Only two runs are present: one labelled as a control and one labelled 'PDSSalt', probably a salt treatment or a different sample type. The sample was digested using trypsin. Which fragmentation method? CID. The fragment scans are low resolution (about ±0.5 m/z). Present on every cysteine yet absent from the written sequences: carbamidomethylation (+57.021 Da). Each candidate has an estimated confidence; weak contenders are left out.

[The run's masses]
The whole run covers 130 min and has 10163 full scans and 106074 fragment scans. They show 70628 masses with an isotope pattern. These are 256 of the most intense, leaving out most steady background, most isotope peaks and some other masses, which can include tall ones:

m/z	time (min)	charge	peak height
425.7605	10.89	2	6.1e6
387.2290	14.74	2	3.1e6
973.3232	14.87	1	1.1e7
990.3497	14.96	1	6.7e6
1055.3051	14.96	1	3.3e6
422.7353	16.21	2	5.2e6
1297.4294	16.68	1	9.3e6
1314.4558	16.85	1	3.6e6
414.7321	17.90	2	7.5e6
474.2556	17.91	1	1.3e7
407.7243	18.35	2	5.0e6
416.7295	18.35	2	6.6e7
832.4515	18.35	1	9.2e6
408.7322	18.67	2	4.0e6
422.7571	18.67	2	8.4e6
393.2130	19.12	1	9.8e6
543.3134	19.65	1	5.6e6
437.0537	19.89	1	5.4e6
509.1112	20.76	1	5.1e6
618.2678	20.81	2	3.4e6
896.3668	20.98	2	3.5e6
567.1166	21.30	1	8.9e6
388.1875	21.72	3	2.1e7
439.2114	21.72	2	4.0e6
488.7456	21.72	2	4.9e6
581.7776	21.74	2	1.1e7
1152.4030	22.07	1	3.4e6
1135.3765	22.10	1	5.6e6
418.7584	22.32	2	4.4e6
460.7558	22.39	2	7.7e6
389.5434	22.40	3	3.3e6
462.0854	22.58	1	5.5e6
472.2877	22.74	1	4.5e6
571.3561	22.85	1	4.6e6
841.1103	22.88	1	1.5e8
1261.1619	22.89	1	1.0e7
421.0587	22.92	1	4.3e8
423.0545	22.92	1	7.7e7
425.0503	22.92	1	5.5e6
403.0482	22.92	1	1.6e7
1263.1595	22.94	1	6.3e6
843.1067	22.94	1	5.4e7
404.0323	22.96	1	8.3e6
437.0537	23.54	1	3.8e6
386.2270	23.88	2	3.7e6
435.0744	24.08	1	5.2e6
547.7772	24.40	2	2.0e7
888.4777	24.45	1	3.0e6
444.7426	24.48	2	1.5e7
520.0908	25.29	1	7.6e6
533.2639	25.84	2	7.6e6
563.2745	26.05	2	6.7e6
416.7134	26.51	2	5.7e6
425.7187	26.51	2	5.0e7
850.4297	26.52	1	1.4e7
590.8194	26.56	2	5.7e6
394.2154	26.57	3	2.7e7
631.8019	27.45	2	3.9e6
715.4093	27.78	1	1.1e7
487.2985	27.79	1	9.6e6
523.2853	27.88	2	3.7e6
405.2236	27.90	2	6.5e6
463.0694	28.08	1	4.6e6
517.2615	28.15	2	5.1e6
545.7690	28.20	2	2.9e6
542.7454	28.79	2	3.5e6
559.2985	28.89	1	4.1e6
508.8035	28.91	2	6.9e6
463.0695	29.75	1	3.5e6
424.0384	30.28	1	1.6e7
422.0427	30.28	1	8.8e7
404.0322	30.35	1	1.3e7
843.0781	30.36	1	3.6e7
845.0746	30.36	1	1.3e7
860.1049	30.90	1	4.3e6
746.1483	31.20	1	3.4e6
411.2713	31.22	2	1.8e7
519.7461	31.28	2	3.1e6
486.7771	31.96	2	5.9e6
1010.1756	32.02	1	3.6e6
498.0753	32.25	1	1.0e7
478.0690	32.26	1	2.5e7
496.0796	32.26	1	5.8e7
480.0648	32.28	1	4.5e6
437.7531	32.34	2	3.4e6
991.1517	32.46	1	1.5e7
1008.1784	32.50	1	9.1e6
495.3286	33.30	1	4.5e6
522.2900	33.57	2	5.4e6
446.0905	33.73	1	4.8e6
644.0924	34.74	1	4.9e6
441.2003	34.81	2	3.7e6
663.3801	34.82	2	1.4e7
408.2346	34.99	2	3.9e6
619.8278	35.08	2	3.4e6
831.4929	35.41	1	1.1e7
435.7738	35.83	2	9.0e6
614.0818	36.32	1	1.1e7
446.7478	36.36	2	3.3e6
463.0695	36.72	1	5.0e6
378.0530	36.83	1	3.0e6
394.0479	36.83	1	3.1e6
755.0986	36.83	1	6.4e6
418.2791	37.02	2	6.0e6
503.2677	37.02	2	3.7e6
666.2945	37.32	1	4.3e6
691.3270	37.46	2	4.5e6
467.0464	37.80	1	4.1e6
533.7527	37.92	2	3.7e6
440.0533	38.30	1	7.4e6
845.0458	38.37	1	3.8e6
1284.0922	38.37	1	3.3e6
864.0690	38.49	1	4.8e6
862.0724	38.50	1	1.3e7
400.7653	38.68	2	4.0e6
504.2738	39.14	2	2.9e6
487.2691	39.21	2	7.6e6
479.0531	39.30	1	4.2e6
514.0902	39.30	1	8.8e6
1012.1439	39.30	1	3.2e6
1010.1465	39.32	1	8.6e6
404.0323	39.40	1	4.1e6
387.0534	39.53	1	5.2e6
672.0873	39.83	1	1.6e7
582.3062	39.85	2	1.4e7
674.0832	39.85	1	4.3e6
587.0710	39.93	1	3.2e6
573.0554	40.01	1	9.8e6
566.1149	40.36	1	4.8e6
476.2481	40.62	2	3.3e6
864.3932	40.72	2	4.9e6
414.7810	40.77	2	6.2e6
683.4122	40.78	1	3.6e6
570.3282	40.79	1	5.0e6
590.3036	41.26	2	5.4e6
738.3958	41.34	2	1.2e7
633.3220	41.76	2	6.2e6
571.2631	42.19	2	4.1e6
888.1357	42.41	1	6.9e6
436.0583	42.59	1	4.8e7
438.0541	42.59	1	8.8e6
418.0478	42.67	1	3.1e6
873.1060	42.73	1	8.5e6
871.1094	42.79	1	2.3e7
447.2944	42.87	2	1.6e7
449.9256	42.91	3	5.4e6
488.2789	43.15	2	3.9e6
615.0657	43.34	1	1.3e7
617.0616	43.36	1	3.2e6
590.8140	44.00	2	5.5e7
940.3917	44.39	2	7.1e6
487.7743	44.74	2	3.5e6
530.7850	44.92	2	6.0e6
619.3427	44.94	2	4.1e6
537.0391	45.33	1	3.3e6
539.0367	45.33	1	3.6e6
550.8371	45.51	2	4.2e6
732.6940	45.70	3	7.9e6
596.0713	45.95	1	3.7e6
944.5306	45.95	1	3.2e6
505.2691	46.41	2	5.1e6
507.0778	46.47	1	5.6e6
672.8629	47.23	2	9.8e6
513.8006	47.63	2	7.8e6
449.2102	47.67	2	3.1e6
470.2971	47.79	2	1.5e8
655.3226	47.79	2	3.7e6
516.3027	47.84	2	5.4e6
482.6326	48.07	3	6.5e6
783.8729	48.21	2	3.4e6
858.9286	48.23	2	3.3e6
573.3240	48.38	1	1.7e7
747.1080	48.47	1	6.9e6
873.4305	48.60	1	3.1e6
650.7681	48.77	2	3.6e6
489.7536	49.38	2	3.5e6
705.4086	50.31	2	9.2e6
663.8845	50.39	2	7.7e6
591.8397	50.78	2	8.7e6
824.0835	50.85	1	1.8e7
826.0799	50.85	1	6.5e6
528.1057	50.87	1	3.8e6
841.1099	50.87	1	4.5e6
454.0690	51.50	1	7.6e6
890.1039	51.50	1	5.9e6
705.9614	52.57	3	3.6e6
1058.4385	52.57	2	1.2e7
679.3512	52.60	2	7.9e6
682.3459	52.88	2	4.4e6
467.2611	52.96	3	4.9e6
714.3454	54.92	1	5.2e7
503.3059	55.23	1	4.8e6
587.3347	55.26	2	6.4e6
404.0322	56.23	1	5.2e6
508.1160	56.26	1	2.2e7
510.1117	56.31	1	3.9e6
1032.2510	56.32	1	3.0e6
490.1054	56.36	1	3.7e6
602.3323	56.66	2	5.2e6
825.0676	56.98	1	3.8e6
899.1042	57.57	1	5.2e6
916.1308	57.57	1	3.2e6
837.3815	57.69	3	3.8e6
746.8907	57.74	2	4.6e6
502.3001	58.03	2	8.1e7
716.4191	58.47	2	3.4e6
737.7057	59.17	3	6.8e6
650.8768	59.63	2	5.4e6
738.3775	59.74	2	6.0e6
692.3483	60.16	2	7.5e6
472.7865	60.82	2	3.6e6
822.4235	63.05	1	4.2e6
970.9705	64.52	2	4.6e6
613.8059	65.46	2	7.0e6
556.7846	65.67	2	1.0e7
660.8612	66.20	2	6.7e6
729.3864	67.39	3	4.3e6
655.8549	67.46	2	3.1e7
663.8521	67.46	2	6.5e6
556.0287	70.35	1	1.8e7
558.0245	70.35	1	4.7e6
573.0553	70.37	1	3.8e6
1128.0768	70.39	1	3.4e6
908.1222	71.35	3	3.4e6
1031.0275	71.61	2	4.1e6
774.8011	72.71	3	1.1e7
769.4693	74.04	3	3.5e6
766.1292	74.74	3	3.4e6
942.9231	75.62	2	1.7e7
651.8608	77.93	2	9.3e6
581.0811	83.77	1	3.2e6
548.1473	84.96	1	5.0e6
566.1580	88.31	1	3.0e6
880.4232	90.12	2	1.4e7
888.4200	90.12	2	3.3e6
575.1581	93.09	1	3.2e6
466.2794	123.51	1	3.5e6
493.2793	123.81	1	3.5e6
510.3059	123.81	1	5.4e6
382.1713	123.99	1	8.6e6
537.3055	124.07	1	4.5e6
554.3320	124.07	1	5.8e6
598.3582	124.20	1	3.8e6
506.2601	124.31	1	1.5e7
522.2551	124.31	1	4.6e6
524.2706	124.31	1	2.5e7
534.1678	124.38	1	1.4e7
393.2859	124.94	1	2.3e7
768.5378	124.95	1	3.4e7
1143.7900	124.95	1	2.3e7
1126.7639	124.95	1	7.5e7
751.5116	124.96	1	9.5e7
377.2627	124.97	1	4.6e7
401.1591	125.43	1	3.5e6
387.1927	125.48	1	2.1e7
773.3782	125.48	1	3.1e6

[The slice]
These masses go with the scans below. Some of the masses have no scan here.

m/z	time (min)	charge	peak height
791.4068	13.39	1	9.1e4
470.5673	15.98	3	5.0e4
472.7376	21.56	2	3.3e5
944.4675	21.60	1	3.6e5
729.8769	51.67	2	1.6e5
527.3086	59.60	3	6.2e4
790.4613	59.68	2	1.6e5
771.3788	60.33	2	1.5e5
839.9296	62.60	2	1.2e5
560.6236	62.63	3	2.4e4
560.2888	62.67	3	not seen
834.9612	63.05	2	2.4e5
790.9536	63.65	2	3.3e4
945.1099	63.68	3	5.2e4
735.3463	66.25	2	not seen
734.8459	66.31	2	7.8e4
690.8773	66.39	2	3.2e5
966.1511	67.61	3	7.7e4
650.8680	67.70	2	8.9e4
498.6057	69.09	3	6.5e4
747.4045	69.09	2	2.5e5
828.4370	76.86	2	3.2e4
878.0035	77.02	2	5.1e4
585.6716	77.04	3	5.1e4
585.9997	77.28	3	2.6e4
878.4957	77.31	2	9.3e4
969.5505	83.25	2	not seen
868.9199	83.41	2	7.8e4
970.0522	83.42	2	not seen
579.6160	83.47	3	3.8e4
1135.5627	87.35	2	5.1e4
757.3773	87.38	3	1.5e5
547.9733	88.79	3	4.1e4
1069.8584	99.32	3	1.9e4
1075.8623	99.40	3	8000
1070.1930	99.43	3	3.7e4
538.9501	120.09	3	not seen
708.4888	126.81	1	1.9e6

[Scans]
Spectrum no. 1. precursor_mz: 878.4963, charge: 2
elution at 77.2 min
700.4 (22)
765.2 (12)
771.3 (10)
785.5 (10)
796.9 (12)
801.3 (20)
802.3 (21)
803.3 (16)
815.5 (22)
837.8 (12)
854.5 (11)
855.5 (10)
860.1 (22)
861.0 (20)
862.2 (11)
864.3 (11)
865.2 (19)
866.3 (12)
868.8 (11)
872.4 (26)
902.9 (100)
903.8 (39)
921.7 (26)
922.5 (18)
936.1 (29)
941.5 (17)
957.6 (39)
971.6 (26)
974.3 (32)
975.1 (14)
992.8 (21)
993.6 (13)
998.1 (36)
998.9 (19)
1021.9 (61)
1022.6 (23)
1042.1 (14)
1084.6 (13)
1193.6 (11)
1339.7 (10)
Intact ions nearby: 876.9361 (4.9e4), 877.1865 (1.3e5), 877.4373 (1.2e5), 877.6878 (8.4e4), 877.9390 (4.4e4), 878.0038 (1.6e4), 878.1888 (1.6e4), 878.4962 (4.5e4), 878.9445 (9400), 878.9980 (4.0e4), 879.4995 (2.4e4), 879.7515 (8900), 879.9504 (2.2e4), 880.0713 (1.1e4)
Rank 1: LISDATALVGN(deam)GLIELR, 90%
Matched peaks:
700.4	y6
815.5	y7
872.4	y8
971.6	y9
1084.6	y10
785.5	b8
941.5	b10
1339.7	b14

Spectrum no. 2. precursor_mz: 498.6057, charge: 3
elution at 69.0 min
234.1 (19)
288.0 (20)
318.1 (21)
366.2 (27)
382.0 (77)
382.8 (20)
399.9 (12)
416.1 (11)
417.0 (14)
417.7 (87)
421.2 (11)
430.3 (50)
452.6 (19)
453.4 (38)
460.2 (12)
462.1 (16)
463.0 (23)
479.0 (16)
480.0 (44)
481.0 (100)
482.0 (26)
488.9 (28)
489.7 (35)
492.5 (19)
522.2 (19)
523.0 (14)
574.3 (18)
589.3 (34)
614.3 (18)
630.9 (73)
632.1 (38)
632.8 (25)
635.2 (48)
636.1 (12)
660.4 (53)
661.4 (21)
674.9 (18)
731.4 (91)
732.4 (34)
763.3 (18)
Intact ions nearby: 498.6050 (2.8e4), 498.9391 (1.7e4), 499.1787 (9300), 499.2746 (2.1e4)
Rank 1: MVGYALQAAEILSK, 99%
Matched peaks:
234.1	y2
460.2	y4
589.3	y5
660.4	y6
731.4	y7
366.2	y7(2+)
430.3	y8(2+)
288.0	b3
522.2	b5
635.2	b6
763.3	b7
382.0	b7(2+)
417.7	b8(2+)
453.4	b9(2+)
574.3	b11(2+)
630.9	b12(2+)
636.1	b6 13C
661.4	y6 13C
732.4	y7 13C

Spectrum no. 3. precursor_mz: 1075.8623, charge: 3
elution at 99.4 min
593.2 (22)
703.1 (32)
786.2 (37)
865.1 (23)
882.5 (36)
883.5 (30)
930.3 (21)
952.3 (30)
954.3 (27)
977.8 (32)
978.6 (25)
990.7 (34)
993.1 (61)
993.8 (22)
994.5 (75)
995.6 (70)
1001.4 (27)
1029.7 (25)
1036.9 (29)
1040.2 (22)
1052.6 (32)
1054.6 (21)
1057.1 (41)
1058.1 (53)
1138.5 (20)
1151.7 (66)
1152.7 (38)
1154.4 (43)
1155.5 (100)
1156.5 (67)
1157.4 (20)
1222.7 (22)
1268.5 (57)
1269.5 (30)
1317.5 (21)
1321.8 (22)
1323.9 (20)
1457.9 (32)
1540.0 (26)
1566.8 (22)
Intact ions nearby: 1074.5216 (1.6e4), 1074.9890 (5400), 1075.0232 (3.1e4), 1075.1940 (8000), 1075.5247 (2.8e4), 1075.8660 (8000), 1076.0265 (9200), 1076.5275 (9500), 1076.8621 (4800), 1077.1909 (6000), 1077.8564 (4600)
Rank 1: VALQSPDVELVAVNDPFITTDYM(ox)TYMFK at M+2, 45%; alternatively VALQSPDVELVAVNDPFITTDYMTYM(ox)FK at M+2, 15%
Positional isomers that this scan does not fully resolve.
Matched peaks (first sequence):
952.3	y15(2+)
1001.4	y16(2+)
1036.9	y17(2+)
1052.6	b10
1151.7	b11
1222.7	b12
1321.8	b13
954.3	b18(2+)
1268.5	b23(2+)
1152.7	b11 13C

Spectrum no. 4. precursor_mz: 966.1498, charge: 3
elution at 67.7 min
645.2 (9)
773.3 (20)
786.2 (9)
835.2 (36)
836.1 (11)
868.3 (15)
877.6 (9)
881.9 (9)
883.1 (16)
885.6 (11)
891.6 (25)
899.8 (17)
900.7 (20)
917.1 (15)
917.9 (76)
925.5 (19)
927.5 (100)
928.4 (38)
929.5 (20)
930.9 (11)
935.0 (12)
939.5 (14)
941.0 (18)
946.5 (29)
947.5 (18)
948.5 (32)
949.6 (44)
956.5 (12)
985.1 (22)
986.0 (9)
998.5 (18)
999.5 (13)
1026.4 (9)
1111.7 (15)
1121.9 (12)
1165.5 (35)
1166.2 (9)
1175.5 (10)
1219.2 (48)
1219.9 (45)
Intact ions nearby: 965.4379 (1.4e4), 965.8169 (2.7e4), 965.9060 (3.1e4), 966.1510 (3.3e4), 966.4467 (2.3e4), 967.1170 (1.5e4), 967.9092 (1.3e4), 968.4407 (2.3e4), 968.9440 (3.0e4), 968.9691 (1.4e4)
Rank 1: AAVAWEAGKPLSMEEVEVAPPQAMEVR at M+1, 60%
Matched peaks:
927.5	y8
998.5	y9
885.6	y24(3+)
786.2	b15(2+)
835.2	b16(2+)
899.8	b17(2+)
949.6	b18(2+)
985.1	b19(2+)
928.4	y8 13C
999.5	y9 13C

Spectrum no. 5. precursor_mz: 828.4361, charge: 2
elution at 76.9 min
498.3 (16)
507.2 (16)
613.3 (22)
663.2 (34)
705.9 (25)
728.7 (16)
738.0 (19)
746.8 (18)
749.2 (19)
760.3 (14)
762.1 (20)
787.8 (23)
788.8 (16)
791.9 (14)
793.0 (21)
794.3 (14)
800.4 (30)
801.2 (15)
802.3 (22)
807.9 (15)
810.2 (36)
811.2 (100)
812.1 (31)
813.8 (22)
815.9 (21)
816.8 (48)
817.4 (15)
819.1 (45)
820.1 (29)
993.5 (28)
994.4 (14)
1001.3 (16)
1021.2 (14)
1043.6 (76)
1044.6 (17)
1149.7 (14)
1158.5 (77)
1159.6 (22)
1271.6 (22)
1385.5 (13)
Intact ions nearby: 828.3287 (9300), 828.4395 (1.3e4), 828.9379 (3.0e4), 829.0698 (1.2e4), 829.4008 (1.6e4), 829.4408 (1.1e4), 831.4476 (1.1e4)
Rank 1: GVEVLDPLGLGVMDNK, 90%
Matched peaks:
507.2	y4
663.2	y6
1043.6	y10
1158.5	y11
1271.6	y12
800.4	y15(2+)
498.3	b5
613.3	b6
993.5	b10
1149.7	b12
819.1	prec-H2O(2+)
994.4	b10 13C
1044.6	y10 13C
1159.6	y11 13C

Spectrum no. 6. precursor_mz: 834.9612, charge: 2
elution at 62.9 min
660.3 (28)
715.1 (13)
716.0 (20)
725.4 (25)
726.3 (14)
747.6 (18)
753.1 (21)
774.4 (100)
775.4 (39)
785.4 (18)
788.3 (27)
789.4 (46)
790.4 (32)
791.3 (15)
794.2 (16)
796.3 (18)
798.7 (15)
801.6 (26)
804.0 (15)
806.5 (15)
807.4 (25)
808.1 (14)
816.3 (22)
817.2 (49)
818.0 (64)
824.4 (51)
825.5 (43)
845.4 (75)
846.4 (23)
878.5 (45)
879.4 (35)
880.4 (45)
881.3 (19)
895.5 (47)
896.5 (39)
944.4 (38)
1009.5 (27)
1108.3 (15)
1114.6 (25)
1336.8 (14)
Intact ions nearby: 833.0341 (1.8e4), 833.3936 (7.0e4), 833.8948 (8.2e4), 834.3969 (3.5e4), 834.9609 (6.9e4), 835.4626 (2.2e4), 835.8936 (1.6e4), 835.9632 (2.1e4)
Rank 1: AAALDLGLVANPTESVK, 90%
Matched peaks:
660.3	y6
774.4	y7
845.4	y8
944.4	y9
1114.6	y11
725.4	b8
824.4	b9
895.5	b10
1009.5	b11
1336.8	b14
806.5	b9-H2O
726.3	b8 13C
775.4	y7 13C
846.4	y8 13C

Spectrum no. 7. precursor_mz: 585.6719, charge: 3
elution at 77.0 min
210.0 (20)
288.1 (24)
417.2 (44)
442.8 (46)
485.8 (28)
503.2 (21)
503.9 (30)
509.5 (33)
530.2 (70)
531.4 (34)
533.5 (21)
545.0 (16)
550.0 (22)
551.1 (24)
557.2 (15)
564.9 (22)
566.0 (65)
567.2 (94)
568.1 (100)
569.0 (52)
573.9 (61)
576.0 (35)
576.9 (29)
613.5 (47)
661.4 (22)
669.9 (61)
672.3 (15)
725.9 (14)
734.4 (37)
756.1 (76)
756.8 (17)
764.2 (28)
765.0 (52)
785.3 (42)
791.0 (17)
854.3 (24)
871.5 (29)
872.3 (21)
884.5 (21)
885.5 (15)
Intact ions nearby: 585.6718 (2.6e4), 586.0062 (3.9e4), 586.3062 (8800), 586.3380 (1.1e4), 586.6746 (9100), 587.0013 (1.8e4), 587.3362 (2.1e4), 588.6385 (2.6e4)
Rank 1: LISDATALVGNGLIELR, 90%
Matched peaks:
288.1	y2
417.2	y3
530.2	y4
871.5	y8
485.8	y9(2+)
765.0	y15(2+)
672.3	b7
785.3	b8
884.5	b9
442.8	b9(2+)
557.2	b12(2+)
613.5	b13(2+)
669.9	b14(2+)
734.4	b15(2+)
791.0	b16(2+)
533.5	y10-H2O(2+)
885.5	b9 13C

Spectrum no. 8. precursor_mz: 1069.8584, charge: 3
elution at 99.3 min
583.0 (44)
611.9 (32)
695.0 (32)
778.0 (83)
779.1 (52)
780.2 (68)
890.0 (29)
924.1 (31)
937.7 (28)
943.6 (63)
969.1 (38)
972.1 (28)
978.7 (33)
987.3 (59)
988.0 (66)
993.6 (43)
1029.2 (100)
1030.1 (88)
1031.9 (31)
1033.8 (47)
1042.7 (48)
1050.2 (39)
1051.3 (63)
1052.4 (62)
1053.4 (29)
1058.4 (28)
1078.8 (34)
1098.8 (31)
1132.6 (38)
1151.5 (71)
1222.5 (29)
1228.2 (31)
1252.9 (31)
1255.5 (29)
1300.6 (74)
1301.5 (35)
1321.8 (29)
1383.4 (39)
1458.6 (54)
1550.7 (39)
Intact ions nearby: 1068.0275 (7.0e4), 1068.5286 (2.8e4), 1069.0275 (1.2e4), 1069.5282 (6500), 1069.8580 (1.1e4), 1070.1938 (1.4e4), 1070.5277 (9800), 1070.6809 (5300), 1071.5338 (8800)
Rank 1: VALQSPDVELVAVNDPFITTDYMTYMFK, 90%
Matched peaks:
1300.6	y10
993.6	y16(2+)
1029.2	y17(2+)
1078.8	y18(2+)
1151.5	b11
1222.5	b12
1321.8	b13
1550.7	b15
1301.5	y10 13C

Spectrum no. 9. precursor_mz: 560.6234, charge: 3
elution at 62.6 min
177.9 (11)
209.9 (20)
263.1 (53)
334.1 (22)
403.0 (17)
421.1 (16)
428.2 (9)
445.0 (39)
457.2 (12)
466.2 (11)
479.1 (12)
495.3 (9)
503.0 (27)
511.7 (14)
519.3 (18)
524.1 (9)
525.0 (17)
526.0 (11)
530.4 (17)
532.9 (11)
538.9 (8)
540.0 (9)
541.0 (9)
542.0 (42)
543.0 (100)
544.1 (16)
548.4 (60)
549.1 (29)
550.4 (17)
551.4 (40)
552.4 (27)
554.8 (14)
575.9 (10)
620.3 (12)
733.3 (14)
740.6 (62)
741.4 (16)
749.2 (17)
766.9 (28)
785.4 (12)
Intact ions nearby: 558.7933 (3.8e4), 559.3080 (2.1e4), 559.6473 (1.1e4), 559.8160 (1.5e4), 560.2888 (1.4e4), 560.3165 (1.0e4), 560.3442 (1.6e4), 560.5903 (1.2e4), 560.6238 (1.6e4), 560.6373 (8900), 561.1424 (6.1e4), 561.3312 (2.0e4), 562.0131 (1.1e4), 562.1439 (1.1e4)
Rank 1: FVAPDVSTLESDSAIK at M+1, 75%
Matched peaks:
209.9	y4(2+)
620.3	y6
749.2	y7
530.4	b5 or b10(2+)
766.9	b15(2+) or y15(2+)

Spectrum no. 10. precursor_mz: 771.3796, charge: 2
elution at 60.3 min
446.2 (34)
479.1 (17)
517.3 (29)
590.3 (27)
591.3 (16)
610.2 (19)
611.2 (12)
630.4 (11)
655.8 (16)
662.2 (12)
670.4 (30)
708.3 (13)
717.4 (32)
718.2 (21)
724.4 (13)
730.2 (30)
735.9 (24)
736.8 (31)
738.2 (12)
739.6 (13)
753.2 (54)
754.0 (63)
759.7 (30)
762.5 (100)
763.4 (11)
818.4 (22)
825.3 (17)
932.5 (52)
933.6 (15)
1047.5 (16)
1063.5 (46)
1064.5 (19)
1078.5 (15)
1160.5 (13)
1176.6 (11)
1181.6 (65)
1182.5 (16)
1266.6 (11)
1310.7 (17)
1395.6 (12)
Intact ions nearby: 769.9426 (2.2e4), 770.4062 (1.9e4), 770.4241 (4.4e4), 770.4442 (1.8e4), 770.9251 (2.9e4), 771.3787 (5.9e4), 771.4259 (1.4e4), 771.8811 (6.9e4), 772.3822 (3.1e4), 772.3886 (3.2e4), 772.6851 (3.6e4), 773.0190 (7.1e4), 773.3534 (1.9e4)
Rank 1: SDYLMNTSIAGLEK, 99%
Matched peaks:
446.2	y4
517.3	y5
630.4	y6
717.4	y7
818.4	y8
932.5	y9
1063.5	y10
1176.6	y11
670.4	y12(2+)
479.1	b4
610.2	b5
724.4	b6
825.3	b7
1266.6	b12
1395.6	b13
1078.5	b10-H2O
762.5	prec-H2O(2+)
933.6	y9 13C
1064.5	y10 13C

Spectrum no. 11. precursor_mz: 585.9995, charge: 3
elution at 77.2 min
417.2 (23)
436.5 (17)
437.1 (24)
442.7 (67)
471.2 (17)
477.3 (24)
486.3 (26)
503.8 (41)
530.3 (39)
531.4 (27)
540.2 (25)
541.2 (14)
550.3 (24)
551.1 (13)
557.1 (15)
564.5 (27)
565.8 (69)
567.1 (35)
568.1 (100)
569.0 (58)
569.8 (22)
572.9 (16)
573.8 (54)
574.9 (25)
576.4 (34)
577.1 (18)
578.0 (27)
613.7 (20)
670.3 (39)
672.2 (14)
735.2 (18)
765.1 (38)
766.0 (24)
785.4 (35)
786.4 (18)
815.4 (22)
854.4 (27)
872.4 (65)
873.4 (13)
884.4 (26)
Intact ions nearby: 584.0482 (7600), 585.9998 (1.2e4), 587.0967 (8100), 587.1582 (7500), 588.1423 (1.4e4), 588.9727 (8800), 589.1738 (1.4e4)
Same neutral mass as scan 1, in a different charge state and at about the same time. Shared peaks include that scan's b8, y7 and y8.
Rank 1: LISDATALVGN(deam)GLIELR, 95%
Matched peaks:
417.2	y3
530.3	y4
815.4	y7
872.4	y8
437.1	y8(2+)
486.3	y9(2+)
672.2	b7
785.4	b8
884.4	b9
442.7	b9(2+)
471.2	b10(2+)
613.7	b13(2+)
670.3	b14(2+)
735.2	b15(2+)
786.4	b8 13C
873.4	y8 13C

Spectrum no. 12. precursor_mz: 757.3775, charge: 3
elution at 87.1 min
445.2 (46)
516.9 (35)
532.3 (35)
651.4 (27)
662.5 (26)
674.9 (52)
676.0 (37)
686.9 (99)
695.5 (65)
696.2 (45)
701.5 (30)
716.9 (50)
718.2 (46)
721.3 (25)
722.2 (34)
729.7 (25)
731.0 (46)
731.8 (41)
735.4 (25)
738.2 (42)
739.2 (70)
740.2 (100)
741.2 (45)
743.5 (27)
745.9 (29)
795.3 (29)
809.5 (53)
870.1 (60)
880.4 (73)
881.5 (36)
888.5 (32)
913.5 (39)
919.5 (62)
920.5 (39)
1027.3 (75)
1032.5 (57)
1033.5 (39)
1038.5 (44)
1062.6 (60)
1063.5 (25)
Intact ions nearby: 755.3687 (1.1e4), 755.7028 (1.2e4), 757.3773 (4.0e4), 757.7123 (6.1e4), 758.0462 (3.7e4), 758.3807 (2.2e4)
Rank 1: LTDEEIAFIAESAANYSNLAK, 90%
Matched peaks:
445.2	y4
532.3	y5
809.5	y7
880.4	y8
1038.5	y10
701.5	b6
919.5	b8
1032.5	b9
870.1	b16(2+)
913.5	b17(2+)
1027.3	b19(2+)
1062.6	b20(2+)
651.4	b12-H2O(2+)
881.5	y8 13C
920.5	b8 13C
1033.5	b9 13C

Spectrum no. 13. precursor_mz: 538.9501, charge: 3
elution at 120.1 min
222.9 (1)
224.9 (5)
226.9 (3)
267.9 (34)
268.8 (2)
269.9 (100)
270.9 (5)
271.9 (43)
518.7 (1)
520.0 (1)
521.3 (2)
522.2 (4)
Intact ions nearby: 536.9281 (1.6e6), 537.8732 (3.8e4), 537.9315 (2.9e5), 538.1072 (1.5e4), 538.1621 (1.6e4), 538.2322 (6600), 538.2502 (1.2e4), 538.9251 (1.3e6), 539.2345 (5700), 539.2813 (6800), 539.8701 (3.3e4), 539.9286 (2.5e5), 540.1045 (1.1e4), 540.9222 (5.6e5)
Rank 1: no reliable match

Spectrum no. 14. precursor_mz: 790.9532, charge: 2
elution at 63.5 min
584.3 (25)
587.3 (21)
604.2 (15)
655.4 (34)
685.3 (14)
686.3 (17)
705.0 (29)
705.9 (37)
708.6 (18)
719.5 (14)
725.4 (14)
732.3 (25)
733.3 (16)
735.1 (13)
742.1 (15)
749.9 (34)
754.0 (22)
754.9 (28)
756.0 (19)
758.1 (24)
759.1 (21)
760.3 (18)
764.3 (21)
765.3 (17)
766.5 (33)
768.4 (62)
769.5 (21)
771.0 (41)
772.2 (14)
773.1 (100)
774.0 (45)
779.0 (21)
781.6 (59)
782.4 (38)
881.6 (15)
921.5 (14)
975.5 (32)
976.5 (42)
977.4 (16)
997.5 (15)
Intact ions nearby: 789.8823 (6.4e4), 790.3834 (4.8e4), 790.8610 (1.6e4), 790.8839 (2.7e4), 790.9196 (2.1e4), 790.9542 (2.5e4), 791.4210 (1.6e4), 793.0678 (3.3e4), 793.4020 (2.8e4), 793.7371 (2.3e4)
Rank 1: AVNN(deam)VNSIIAPALVGK, 20%; alternatively AVNNVN(deam)SIIAPALVGK, 10%; alternatively AVN(deam)NVNSIIAPALVGK, 10%
Positional isomers that this scan does not fully resolve.
Matched peaks (first sequence):
584.3	y6
655.4	y7
768.4	y8
881.6	y9
705.9	y14(2+)
997.5	b10
781.6	prec-H2O(2+)
769.5	y8 13C

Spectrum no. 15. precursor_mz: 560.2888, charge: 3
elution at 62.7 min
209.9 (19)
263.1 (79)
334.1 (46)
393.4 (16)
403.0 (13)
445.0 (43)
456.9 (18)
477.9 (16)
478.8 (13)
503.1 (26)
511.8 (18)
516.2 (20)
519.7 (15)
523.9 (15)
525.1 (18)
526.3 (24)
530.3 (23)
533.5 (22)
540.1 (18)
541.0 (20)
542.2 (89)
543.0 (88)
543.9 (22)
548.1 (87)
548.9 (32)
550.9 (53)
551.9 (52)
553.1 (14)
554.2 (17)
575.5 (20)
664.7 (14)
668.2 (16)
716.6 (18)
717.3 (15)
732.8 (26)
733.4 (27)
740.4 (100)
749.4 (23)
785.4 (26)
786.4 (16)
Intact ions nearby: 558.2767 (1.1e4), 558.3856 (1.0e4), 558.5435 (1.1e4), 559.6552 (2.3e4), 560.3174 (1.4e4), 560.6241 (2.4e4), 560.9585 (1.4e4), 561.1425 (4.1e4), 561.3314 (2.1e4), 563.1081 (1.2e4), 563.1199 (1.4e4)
Rank 1: FVAPDVSTLESDSAIK, 90%
Matched peaks:
209.9	y4(2+)
749.4	y7
575.5	y11(2+)
717.3	y14(2+)
456.9	b9-H2O(2+)
530.3	b5 or b10(2+)

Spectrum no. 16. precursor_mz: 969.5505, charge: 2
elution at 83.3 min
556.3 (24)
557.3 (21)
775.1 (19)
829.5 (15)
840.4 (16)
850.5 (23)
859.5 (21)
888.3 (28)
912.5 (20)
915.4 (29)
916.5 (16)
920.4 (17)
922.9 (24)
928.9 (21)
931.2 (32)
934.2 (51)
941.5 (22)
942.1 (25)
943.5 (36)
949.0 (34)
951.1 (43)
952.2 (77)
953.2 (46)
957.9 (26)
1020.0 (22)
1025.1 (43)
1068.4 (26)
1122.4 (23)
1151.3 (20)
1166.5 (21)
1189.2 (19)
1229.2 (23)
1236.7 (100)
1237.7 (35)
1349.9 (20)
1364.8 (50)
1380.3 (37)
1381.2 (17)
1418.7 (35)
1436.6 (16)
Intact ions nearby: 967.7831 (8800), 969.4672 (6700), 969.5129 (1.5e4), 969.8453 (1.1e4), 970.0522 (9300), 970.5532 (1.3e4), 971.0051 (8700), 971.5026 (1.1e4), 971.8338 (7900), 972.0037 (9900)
Rank 1: EIFLAQPNLLELEAPIK, 90%
Matched peaks:
912.5	y8
1236.7	y11
1364.8	y12
775.1	y14(2+)
556.3	b5-H2O
1237.7	y11 13C

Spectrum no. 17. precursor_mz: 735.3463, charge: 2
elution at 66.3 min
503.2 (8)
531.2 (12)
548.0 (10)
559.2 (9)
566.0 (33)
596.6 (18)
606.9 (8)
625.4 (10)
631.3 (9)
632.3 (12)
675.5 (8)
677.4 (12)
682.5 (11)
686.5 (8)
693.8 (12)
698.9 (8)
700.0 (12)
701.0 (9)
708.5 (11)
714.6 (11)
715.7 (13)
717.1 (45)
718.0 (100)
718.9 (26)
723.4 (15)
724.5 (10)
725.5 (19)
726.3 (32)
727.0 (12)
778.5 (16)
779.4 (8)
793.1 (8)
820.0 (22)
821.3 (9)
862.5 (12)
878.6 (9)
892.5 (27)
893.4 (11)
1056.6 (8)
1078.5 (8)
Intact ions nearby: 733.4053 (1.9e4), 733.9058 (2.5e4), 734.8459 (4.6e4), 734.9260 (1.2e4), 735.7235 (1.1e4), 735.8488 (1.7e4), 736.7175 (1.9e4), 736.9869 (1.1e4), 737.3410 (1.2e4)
Rank 1: EFNWNFQNLEK at M+1, 99%
Matched peaks:
503.2	y4
631.3	y5
778.5	y6
892.5	y7
1078.5	y8
559.2	b4-H2O
821.3	b6-NH3
726.3	prec-H2O(2+)
779.4	y6 13C
893.4	y7 13C

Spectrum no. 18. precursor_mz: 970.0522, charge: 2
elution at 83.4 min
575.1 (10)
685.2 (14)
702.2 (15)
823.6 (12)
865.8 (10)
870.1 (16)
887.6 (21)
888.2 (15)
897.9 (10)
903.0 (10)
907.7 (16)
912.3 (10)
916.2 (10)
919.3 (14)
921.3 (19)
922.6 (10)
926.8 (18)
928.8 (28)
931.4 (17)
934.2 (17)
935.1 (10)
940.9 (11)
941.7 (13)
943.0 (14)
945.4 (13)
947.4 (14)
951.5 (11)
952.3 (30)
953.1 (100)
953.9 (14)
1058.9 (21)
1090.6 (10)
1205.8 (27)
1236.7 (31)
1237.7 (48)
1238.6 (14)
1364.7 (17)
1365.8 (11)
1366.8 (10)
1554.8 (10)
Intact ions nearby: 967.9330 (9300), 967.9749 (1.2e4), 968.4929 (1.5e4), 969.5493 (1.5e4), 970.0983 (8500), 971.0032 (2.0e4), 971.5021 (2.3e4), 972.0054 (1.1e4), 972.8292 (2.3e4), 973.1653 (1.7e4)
Rank 1: EIFLAQPNLLELEAPIK at M+1, 45%
Matched peaks:
912.3	y8
1236.7	y11
1364.7	y12
702.2	b6
685.2	b6-NH3
1365.8	y12 13C

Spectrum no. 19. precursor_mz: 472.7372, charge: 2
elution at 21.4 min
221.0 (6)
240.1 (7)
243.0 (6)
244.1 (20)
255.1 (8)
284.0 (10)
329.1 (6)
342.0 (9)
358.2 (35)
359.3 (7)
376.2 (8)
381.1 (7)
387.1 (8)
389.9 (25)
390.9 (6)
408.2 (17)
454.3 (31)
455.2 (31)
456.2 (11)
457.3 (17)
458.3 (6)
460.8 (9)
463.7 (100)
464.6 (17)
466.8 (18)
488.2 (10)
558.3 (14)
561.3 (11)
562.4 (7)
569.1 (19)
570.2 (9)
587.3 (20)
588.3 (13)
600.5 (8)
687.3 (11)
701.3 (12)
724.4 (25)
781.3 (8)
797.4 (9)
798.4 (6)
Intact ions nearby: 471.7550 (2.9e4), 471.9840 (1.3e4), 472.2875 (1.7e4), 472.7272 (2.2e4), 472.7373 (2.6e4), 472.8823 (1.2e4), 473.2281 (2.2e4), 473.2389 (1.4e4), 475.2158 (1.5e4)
Rank 1: (ac)-SQETVNPK, 99%
Matched peaks:
244.1	y2
358.2	y3
457.3	y4
558.3	y5
687.3	y6
408.2	y7(2+)
387.1	b3
488.2	b4
587.3	b5
701.3	b6
797.4	y7-H2O
240.1	b2-H2O
781.3	b7-NH3
463.7	prec-H2O(2+)
458.3	y4 13C

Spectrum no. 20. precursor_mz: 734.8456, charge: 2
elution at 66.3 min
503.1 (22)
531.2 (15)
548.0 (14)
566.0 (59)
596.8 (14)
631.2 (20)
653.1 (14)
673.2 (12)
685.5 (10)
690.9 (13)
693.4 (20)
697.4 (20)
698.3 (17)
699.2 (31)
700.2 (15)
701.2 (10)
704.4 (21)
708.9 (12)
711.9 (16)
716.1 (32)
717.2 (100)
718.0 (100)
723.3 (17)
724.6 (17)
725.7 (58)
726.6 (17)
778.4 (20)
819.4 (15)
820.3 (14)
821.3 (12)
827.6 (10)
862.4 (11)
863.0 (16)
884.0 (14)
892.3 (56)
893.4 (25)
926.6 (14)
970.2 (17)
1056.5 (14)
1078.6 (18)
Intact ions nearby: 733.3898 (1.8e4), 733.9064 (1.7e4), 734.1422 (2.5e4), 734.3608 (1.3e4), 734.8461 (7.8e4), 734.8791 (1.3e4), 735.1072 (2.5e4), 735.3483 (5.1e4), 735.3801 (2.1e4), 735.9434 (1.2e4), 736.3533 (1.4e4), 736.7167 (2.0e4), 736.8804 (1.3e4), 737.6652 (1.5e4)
Rank 1: EFNWNFQNLEK, 99%
Matched peaks:
503.1	y4
631.2	y5
778.4	y6
892.3	y7
1078.6	y8
596.8	y9(2+)
673.2	b5-H2O
725.7	prec-H2O(2+)
893.4	y7 13C

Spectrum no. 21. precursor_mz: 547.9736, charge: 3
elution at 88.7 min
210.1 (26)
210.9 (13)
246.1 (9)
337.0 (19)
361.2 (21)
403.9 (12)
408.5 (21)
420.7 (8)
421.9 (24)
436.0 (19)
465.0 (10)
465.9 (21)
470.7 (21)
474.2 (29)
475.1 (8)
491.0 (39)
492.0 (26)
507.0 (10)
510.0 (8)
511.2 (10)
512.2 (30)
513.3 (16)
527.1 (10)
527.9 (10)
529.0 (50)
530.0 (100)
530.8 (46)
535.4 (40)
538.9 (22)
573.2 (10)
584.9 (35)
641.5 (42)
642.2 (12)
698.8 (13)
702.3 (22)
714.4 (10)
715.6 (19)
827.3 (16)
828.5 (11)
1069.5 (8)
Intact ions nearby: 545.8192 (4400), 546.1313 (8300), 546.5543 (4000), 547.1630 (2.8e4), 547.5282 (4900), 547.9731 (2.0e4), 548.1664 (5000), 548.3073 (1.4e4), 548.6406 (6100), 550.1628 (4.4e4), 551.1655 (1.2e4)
Rank 1: VIEASDVILEVLDAR, 99%
Matched peaks:
246.1	y2
361.2	y3
474.2	y4
573.2	y5
702.3	y6
408.5	y7(2+)
465.0	y8(2+)
715.6	y13(2+)
714.4	b7
827.3	b8
470.7	b9(2+)
1069.5	b10
535.4	b10(2+)
584.9	b11(2+)
641.5	b12(2+)
698.8	b13(2+)
475.1	y4 13C
828.5	b8 13C

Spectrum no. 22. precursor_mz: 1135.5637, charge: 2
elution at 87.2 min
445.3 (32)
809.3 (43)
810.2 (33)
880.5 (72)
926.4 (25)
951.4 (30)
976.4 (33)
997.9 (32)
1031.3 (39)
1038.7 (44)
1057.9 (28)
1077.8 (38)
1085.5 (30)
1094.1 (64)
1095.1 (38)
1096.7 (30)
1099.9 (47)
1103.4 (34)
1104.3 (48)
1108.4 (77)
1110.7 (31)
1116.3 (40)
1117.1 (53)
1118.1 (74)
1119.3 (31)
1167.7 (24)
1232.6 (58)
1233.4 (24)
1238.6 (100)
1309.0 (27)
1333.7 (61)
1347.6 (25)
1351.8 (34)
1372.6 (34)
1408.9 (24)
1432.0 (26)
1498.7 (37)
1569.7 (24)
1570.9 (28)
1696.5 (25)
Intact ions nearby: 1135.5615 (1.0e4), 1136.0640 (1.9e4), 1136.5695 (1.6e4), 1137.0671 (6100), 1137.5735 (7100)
Same neutral mass as scan 12, in a different charge state and at about the same time. Shared peaks include scan 12's y4, y7, y8 and y10.
Rank 1: LTDEEIAFIAESAANYSNLAK, 99%
Matched peaks:
445.3	y4
809.3	y7
880.5	y8
951.4	y9
1038.7	y10
1167.7	y11
1238.6	y12
1351.8	y13
1498.7	y14
1569.7	y15
1103.4	b10
1232.6	b11
1085.5	b10-H2O
1372.6	b13-H2O
1570.9	y15 13C

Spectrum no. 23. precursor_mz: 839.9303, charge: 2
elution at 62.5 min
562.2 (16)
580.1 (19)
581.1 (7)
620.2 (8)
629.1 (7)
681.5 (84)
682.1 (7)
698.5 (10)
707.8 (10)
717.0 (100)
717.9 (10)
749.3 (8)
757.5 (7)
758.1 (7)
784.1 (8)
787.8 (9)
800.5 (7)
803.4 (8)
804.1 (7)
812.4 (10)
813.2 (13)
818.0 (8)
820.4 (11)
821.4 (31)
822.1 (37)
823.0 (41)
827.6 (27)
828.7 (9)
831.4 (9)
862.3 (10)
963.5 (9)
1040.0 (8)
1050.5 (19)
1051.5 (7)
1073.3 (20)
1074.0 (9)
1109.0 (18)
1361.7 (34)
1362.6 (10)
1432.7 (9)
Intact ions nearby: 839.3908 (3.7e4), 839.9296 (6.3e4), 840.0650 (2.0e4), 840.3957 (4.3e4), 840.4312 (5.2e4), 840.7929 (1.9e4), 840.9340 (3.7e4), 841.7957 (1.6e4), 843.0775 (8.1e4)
Rank 1: FVAPDVSTLESDSAIK, 90%
Matched peaks:
620.2	y6
749.3	y7
862.3	y8
963.5	y9
1050.5	y10
1361.7	y13
681.5	y13(2+)
1432.7	y14
717.0	y14(2+)
757.5	y15-H2O(2+)
1051.5	y10 13C
1362.6	y13 13C

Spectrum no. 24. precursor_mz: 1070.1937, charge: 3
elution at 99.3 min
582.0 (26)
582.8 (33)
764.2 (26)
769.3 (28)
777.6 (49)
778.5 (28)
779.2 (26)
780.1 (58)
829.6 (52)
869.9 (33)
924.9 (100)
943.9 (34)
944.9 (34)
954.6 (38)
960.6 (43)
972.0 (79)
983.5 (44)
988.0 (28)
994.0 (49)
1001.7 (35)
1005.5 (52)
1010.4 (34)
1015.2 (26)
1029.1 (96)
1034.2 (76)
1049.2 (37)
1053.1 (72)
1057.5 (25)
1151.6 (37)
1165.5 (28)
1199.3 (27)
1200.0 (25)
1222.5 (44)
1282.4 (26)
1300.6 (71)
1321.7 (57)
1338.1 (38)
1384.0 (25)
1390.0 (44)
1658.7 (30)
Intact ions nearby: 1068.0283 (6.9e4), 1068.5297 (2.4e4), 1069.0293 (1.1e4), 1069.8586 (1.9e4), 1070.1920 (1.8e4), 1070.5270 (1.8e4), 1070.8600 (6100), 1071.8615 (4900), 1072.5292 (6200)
Rank 1: VALQSPDVELVAVNDPFITTDYMTYMFK at M+1, 90%
Matched peaks:
983.5	y7
1199.3	y9
1300.6	y10
829.6	y13(2+)
943.9	y15(2+)
1029.1	y17(2+)
1200.0	y20(2+)
1151.6	b11
1222.5	b12
1321.7	b13
954.6	b18(2+)
1005.5	b19(2+)
1282.4	y10-H2O

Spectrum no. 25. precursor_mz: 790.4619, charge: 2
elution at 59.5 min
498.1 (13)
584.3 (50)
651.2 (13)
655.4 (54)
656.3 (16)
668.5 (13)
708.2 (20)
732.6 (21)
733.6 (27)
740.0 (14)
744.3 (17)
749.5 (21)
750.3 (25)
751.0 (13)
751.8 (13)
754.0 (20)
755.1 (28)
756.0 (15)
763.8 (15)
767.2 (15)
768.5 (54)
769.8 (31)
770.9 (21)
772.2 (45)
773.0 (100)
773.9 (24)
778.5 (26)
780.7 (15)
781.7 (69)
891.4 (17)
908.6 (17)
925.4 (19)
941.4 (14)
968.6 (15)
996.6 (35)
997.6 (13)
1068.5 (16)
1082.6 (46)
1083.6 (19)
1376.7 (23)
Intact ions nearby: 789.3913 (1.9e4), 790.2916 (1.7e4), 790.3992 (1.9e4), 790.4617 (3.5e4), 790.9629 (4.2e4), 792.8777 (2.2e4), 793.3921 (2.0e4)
Rank 1: AVNNVNSIIAPALVGK, 90%
Matched peaks:
584.3	y6
655.4	y7
768.5	y8
968.6	y10
1082.6	y11
755.1	y15(2+)
498.1	b5
925.4	b9
996.6	b10
1376.7	b14
781.7	prec-H2O(2+)
656.3	y7 13C
997.6	b10 13C
1083.6	y11 13C

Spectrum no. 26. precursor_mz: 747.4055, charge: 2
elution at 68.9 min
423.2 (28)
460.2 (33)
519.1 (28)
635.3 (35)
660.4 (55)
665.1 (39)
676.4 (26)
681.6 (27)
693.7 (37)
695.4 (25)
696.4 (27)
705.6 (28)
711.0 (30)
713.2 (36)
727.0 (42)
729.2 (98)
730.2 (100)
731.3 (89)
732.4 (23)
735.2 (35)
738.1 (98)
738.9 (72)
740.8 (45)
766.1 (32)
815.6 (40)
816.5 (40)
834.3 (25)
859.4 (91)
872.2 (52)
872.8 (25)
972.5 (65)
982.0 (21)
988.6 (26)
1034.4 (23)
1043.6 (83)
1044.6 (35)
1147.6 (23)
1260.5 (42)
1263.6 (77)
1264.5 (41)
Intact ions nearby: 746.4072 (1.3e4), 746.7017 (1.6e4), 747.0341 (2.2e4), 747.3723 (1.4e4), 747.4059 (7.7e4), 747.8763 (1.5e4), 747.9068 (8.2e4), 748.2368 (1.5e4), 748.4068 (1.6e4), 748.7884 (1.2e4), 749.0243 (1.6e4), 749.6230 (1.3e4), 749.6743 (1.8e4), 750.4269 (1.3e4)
The same neutral mass as scan 2, at another charge and at about the same time. Recurring here: scan 2's b6, y4 and y6.
Rank 1: MVGYALQAAEILSK, 99%
Matched peaks:
460.2	y4
660.4	y6
859.4	y8
972.5	y9
1043.6	y10
1263.6	y12
635.3	b6
834.3	b8
1034.4	b10
1147.6	b11
1260.5	b12
423.2	a4
738.1	prec-H2O(2+)
1044.6	y10 13C
1264.5	y12 13C

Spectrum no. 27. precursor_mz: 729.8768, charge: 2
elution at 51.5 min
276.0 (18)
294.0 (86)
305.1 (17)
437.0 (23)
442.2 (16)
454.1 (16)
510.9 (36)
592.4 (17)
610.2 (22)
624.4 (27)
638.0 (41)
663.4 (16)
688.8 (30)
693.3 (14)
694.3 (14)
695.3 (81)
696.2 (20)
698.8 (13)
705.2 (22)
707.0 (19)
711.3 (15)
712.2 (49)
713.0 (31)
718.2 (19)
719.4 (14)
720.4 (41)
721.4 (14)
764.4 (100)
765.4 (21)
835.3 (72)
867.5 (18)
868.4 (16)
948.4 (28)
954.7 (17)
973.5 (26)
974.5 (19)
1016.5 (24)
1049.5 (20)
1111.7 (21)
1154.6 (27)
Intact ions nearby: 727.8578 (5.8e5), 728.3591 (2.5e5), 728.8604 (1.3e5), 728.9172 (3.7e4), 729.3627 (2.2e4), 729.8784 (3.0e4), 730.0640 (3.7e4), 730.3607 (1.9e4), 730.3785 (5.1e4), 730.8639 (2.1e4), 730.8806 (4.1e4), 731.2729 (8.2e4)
Rank 1: AIYYIAGDSLSSAK, 99%
Matched peaks:
305.1	y3
592.4	y6
764.4	y8
835.3	y9
948.4	y10
1111.7	y11
638.0	y12(2+)
694.3	y13(2+)
624.4	b5
695.3	b6
867.5	b8
1154.6	b11
1049.5	b10-H2O
720.4	prec-H2O(2+)
696.2	b6 13C
765.4	y8 13C

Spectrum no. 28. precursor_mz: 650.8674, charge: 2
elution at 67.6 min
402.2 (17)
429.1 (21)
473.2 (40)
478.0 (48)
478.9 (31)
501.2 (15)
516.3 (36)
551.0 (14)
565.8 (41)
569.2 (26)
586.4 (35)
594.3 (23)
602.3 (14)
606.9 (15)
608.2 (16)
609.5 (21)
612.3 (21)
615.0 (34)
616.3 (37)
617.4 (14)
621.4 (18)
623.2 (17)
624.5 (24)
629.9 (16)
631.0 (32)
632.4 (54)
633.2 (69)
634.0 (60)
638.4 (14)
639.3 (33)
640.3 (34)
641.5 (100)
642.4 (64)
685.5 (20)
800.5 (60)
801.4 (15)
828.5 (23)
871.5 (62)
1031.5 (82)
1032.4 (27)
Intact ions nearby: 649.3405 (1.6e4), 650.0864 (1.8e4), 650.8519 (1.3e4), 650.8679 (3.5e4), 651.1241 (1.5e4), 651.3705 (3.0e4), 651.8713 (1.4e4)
Rank 1: LGVCADVLNLVK, 99%
Matched peaks:
473.2	y4
586.4	y5
685.5	y6
800.5	y7
871.5	y8
1031.5	y9
516.3	y9(2+)
565.8	y10(2+)
594.3	y11(2+)
501.2	b5
616.3	b6
828.5	b8
402.2	a4
641.5	prec-H2O(2+)
617.4	b6 13C
801.4	y7 13C
1032.4	y9 13C

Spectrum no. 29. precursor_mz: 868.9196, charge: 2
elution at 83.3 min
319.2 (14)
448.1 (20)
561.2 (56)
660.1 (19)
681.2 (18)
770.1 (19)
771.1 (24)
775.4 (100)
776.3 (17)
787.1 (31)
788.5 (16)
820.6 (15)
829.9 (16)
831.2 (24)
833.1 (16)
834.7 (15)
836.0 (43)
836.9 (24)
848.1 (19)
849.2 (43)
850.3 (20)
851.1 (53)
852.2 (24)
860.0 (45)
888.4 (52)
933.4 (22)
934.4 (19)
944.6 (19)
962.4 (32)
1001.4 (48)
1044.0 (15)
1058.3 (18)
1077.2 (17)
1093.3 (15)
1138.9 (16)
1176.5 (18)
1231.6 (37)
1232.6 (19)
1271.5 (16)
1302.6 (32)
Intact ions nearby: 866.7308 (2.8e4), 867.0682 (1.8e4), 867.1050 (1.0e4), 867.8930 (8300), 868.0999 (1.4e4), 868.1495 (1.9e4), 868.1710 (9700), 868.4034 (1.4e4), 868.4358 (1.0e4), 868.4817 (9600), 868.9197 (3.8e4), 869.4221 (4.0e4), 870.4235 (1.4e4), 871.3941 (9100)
Rank 1: FDATADDLIDVIEGSR, 99%
Matched peaks:
319.2	y3
448.1	y4
561.2	y5
775.4	y7
888.4	y8
1001.4	y9
1231.6	y11
1302.6	y12
849.2	b8
962.4	b9
1176.5	b11
1271.5	b12-H2O
860.0	prec-H2O(2+)
776.3	y7 13C
850.3	b8 13C
1232.6	y11 13C

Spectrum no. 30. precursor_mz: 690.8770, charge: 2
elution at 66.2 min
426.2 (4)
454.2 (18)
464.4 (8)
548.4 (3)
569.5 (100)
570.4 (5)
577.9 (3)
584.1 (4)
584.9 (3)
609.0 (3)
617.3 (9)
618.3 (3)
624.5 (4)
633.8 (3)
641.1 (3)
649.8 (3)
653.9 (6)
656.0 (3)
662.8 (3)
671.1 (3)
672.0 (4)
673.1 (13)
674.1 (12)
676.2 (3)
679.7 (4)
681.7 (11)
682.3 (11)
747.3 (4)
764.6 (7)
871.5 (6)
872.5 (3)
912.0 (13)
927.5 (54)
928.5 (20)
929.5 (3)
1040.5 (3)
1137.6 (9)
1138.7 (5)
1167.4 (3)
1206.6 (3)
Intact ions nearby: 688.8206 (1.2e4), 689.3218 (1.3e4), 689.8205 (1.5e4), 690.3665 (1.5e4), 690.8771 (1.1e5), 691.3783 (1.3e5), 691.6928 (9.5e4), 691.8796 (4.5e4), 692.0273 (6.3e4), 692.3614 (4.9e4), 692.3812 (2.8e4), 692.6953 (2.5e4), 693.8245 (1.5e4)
Rank 1: GGEPLPNVSELIR, 50%; alternatively GGEPLPNVSELLR, 50%
The I/L forms fit the peaks equally well.
Matched peaks (first sequence):
617.3	y5
927.5	y8
464.4	y8(2+)
1040.5	y9
1137.6	y10
569.5	y10(2+)
454.2	b5
1206.6	b12
747.3	b8-NH3
426.2	a5
681.7	prec-H2O(2+)
618.3	y5 13C
928.5	y8 13C
1138.7	y10 13C

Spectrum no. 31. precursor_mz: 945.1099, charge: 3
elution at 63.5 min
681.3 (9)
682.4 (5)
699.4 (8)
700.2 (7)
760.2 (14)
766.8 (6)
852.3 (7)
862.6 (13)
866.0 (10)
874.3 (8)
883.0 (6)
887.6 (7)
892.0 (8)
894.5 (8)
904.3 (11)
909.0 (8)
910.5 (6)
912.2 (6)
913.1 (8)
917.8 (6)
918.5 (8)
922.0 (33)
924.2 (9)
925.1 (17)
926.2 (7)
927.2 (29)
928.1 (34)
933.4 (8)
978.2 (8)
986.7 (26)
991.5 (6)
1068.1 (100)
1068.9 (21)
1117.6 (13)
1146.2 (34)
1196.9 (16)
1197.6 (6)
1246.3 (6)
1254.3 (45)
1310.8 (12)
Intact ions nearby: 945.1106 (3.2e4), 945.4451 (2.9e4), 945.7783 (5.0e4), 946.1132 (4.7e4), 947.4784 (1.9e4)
Rank 1: VNIDTGVYEPVDDEGTNEEALAHFAK, 90%
Matched peaks:
922.0	y17(2+)
986.7	y18(2+)
1068.1	y19(2+)
1117.6	y20(2+)
1146.2	y21(2+)
1196.9	y22(2+)
1254.3	y23(2+)
1310.8	y24(2+)
874.3	y24(3+)
912.2	y25(3+)
699.4	b7
862.6	b8
991.5	b9
913.1	y17-H2O(2+)
681.3	b7-H2O

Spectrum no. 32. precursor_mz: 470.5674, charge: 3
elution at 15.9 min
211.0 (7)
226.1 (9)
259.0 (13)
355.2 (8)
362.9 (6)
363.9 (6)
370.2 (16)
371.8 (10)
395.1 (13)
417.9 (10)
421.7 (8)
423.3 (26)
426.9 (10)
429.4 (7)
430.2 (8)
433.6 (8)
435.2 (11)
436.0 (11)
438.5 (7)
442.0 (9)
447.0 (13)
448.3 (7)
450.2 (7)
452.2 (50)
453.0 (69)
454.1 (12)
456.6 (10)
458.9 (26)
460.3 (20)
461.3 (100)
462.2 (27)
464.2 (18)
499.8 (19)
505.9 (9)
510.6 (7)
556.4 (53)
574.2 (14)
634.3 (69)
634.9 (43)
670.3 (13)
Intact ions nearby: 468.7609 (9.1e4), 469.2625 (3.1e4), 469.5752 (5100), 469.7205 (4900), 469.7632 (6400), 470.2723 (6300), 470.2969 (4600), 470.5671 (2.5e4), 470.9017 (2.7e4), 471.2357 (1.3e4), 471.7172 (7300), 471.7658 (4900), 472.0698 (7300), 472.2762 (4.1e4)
Rank 1: AAGVLDNHDEGRR, 90%
Matched peaks:
499.8	y8(2+)
556.4	y9(2+)
634.3	y11(2+)
670.3	y12(2+)
370.2	y3-H2O
447.0	y12(3+) or b9(2+)

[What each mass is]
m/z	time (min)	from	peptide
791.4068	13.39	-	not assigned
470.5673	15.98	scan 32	AAGVLDNHDEGRR
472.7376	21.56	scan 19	(ac)-SQETVNPK
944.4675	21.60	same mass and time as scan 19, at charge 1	(ac)-SQETVNPK
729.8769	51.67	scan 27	AIYYIAGDSLSSAK
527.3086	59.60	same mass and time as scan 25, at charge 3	AVNNVNSIIAPALVGK
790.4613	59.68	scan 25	AVNNVNSIIAPALVGK
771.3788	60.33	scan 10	SDYLMNTSIAGLEK
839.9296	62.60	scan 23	FVAPDVSTLESDSAIK
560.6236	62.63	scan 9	FVAPDVSTLESDSAIK at M+1 (uncertain)
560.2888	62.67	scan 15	FVAPDVSTLESDSAIK
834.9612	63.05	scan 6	AAALDLGLVANPTESVK
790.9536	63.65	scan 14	AVNN(deam)VNSIIAPALVGK (only a guess)
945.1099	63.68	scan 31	VNIDTGVYEPVDDEGTNEEALAHFAK
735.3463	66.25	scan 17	EFNWNFQNLEK at M+1
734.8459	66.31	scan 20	EFNWNFQNLEK
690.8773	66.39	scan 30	GGEPLPNVSELIR (I or L uncertain)
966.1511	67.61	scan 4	AAVAWEAGKPLSMEEVEVAPPQAMEVR at M+1 (uncertain)
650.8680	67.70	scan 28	LGVCADVLNLVK
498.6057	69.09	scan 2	MVGYALQAAEILSK
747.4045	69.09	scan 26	MVGYALQAAEILSK
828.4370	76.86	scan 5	GVEVLDPLGLGVMDNK
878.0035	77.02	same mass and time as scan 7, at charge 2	LISDATALVGNGLIELR
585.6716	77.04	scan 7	LISDATALVGNGLIELR
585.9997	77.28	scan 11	LISDATALVGN(deam)GLIELR
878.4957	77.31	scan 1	LISDATALVGN(deam)GLIELR
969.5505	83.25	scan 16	EIFLAQPNLLELEAPIK
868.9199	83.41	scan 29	FDATADDLIDVIEGSR
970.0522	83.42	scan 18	EIFLAQPNLLELEAPIK at M+1 (only a guess)
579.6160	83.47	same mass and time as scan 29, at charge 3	FDATADDLIDVIEGSR
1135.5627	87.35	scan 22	LTDEEIAFIAESAANYSNLAK
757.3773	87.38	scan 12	LTDEEIAFIAESAANYSNLAK
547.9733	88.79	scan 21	VIEASDVILEVLDAR
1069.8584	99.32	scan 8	VALQSPDVELVAVNDPFITTDYMTYMFK
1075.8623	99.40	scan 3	VALQSPDVELVAVNDPFITTDYM(ox)TYMFK at M+2 (only a guess)
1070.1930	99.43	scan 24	VALQSPDVELVAVNDPFITTDYMTYMFK at M+1
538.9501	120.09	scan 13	not assigned
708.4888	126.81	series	likely a PEG-type polymer or detergent, one of a series 44.026 Da apart in neutral mass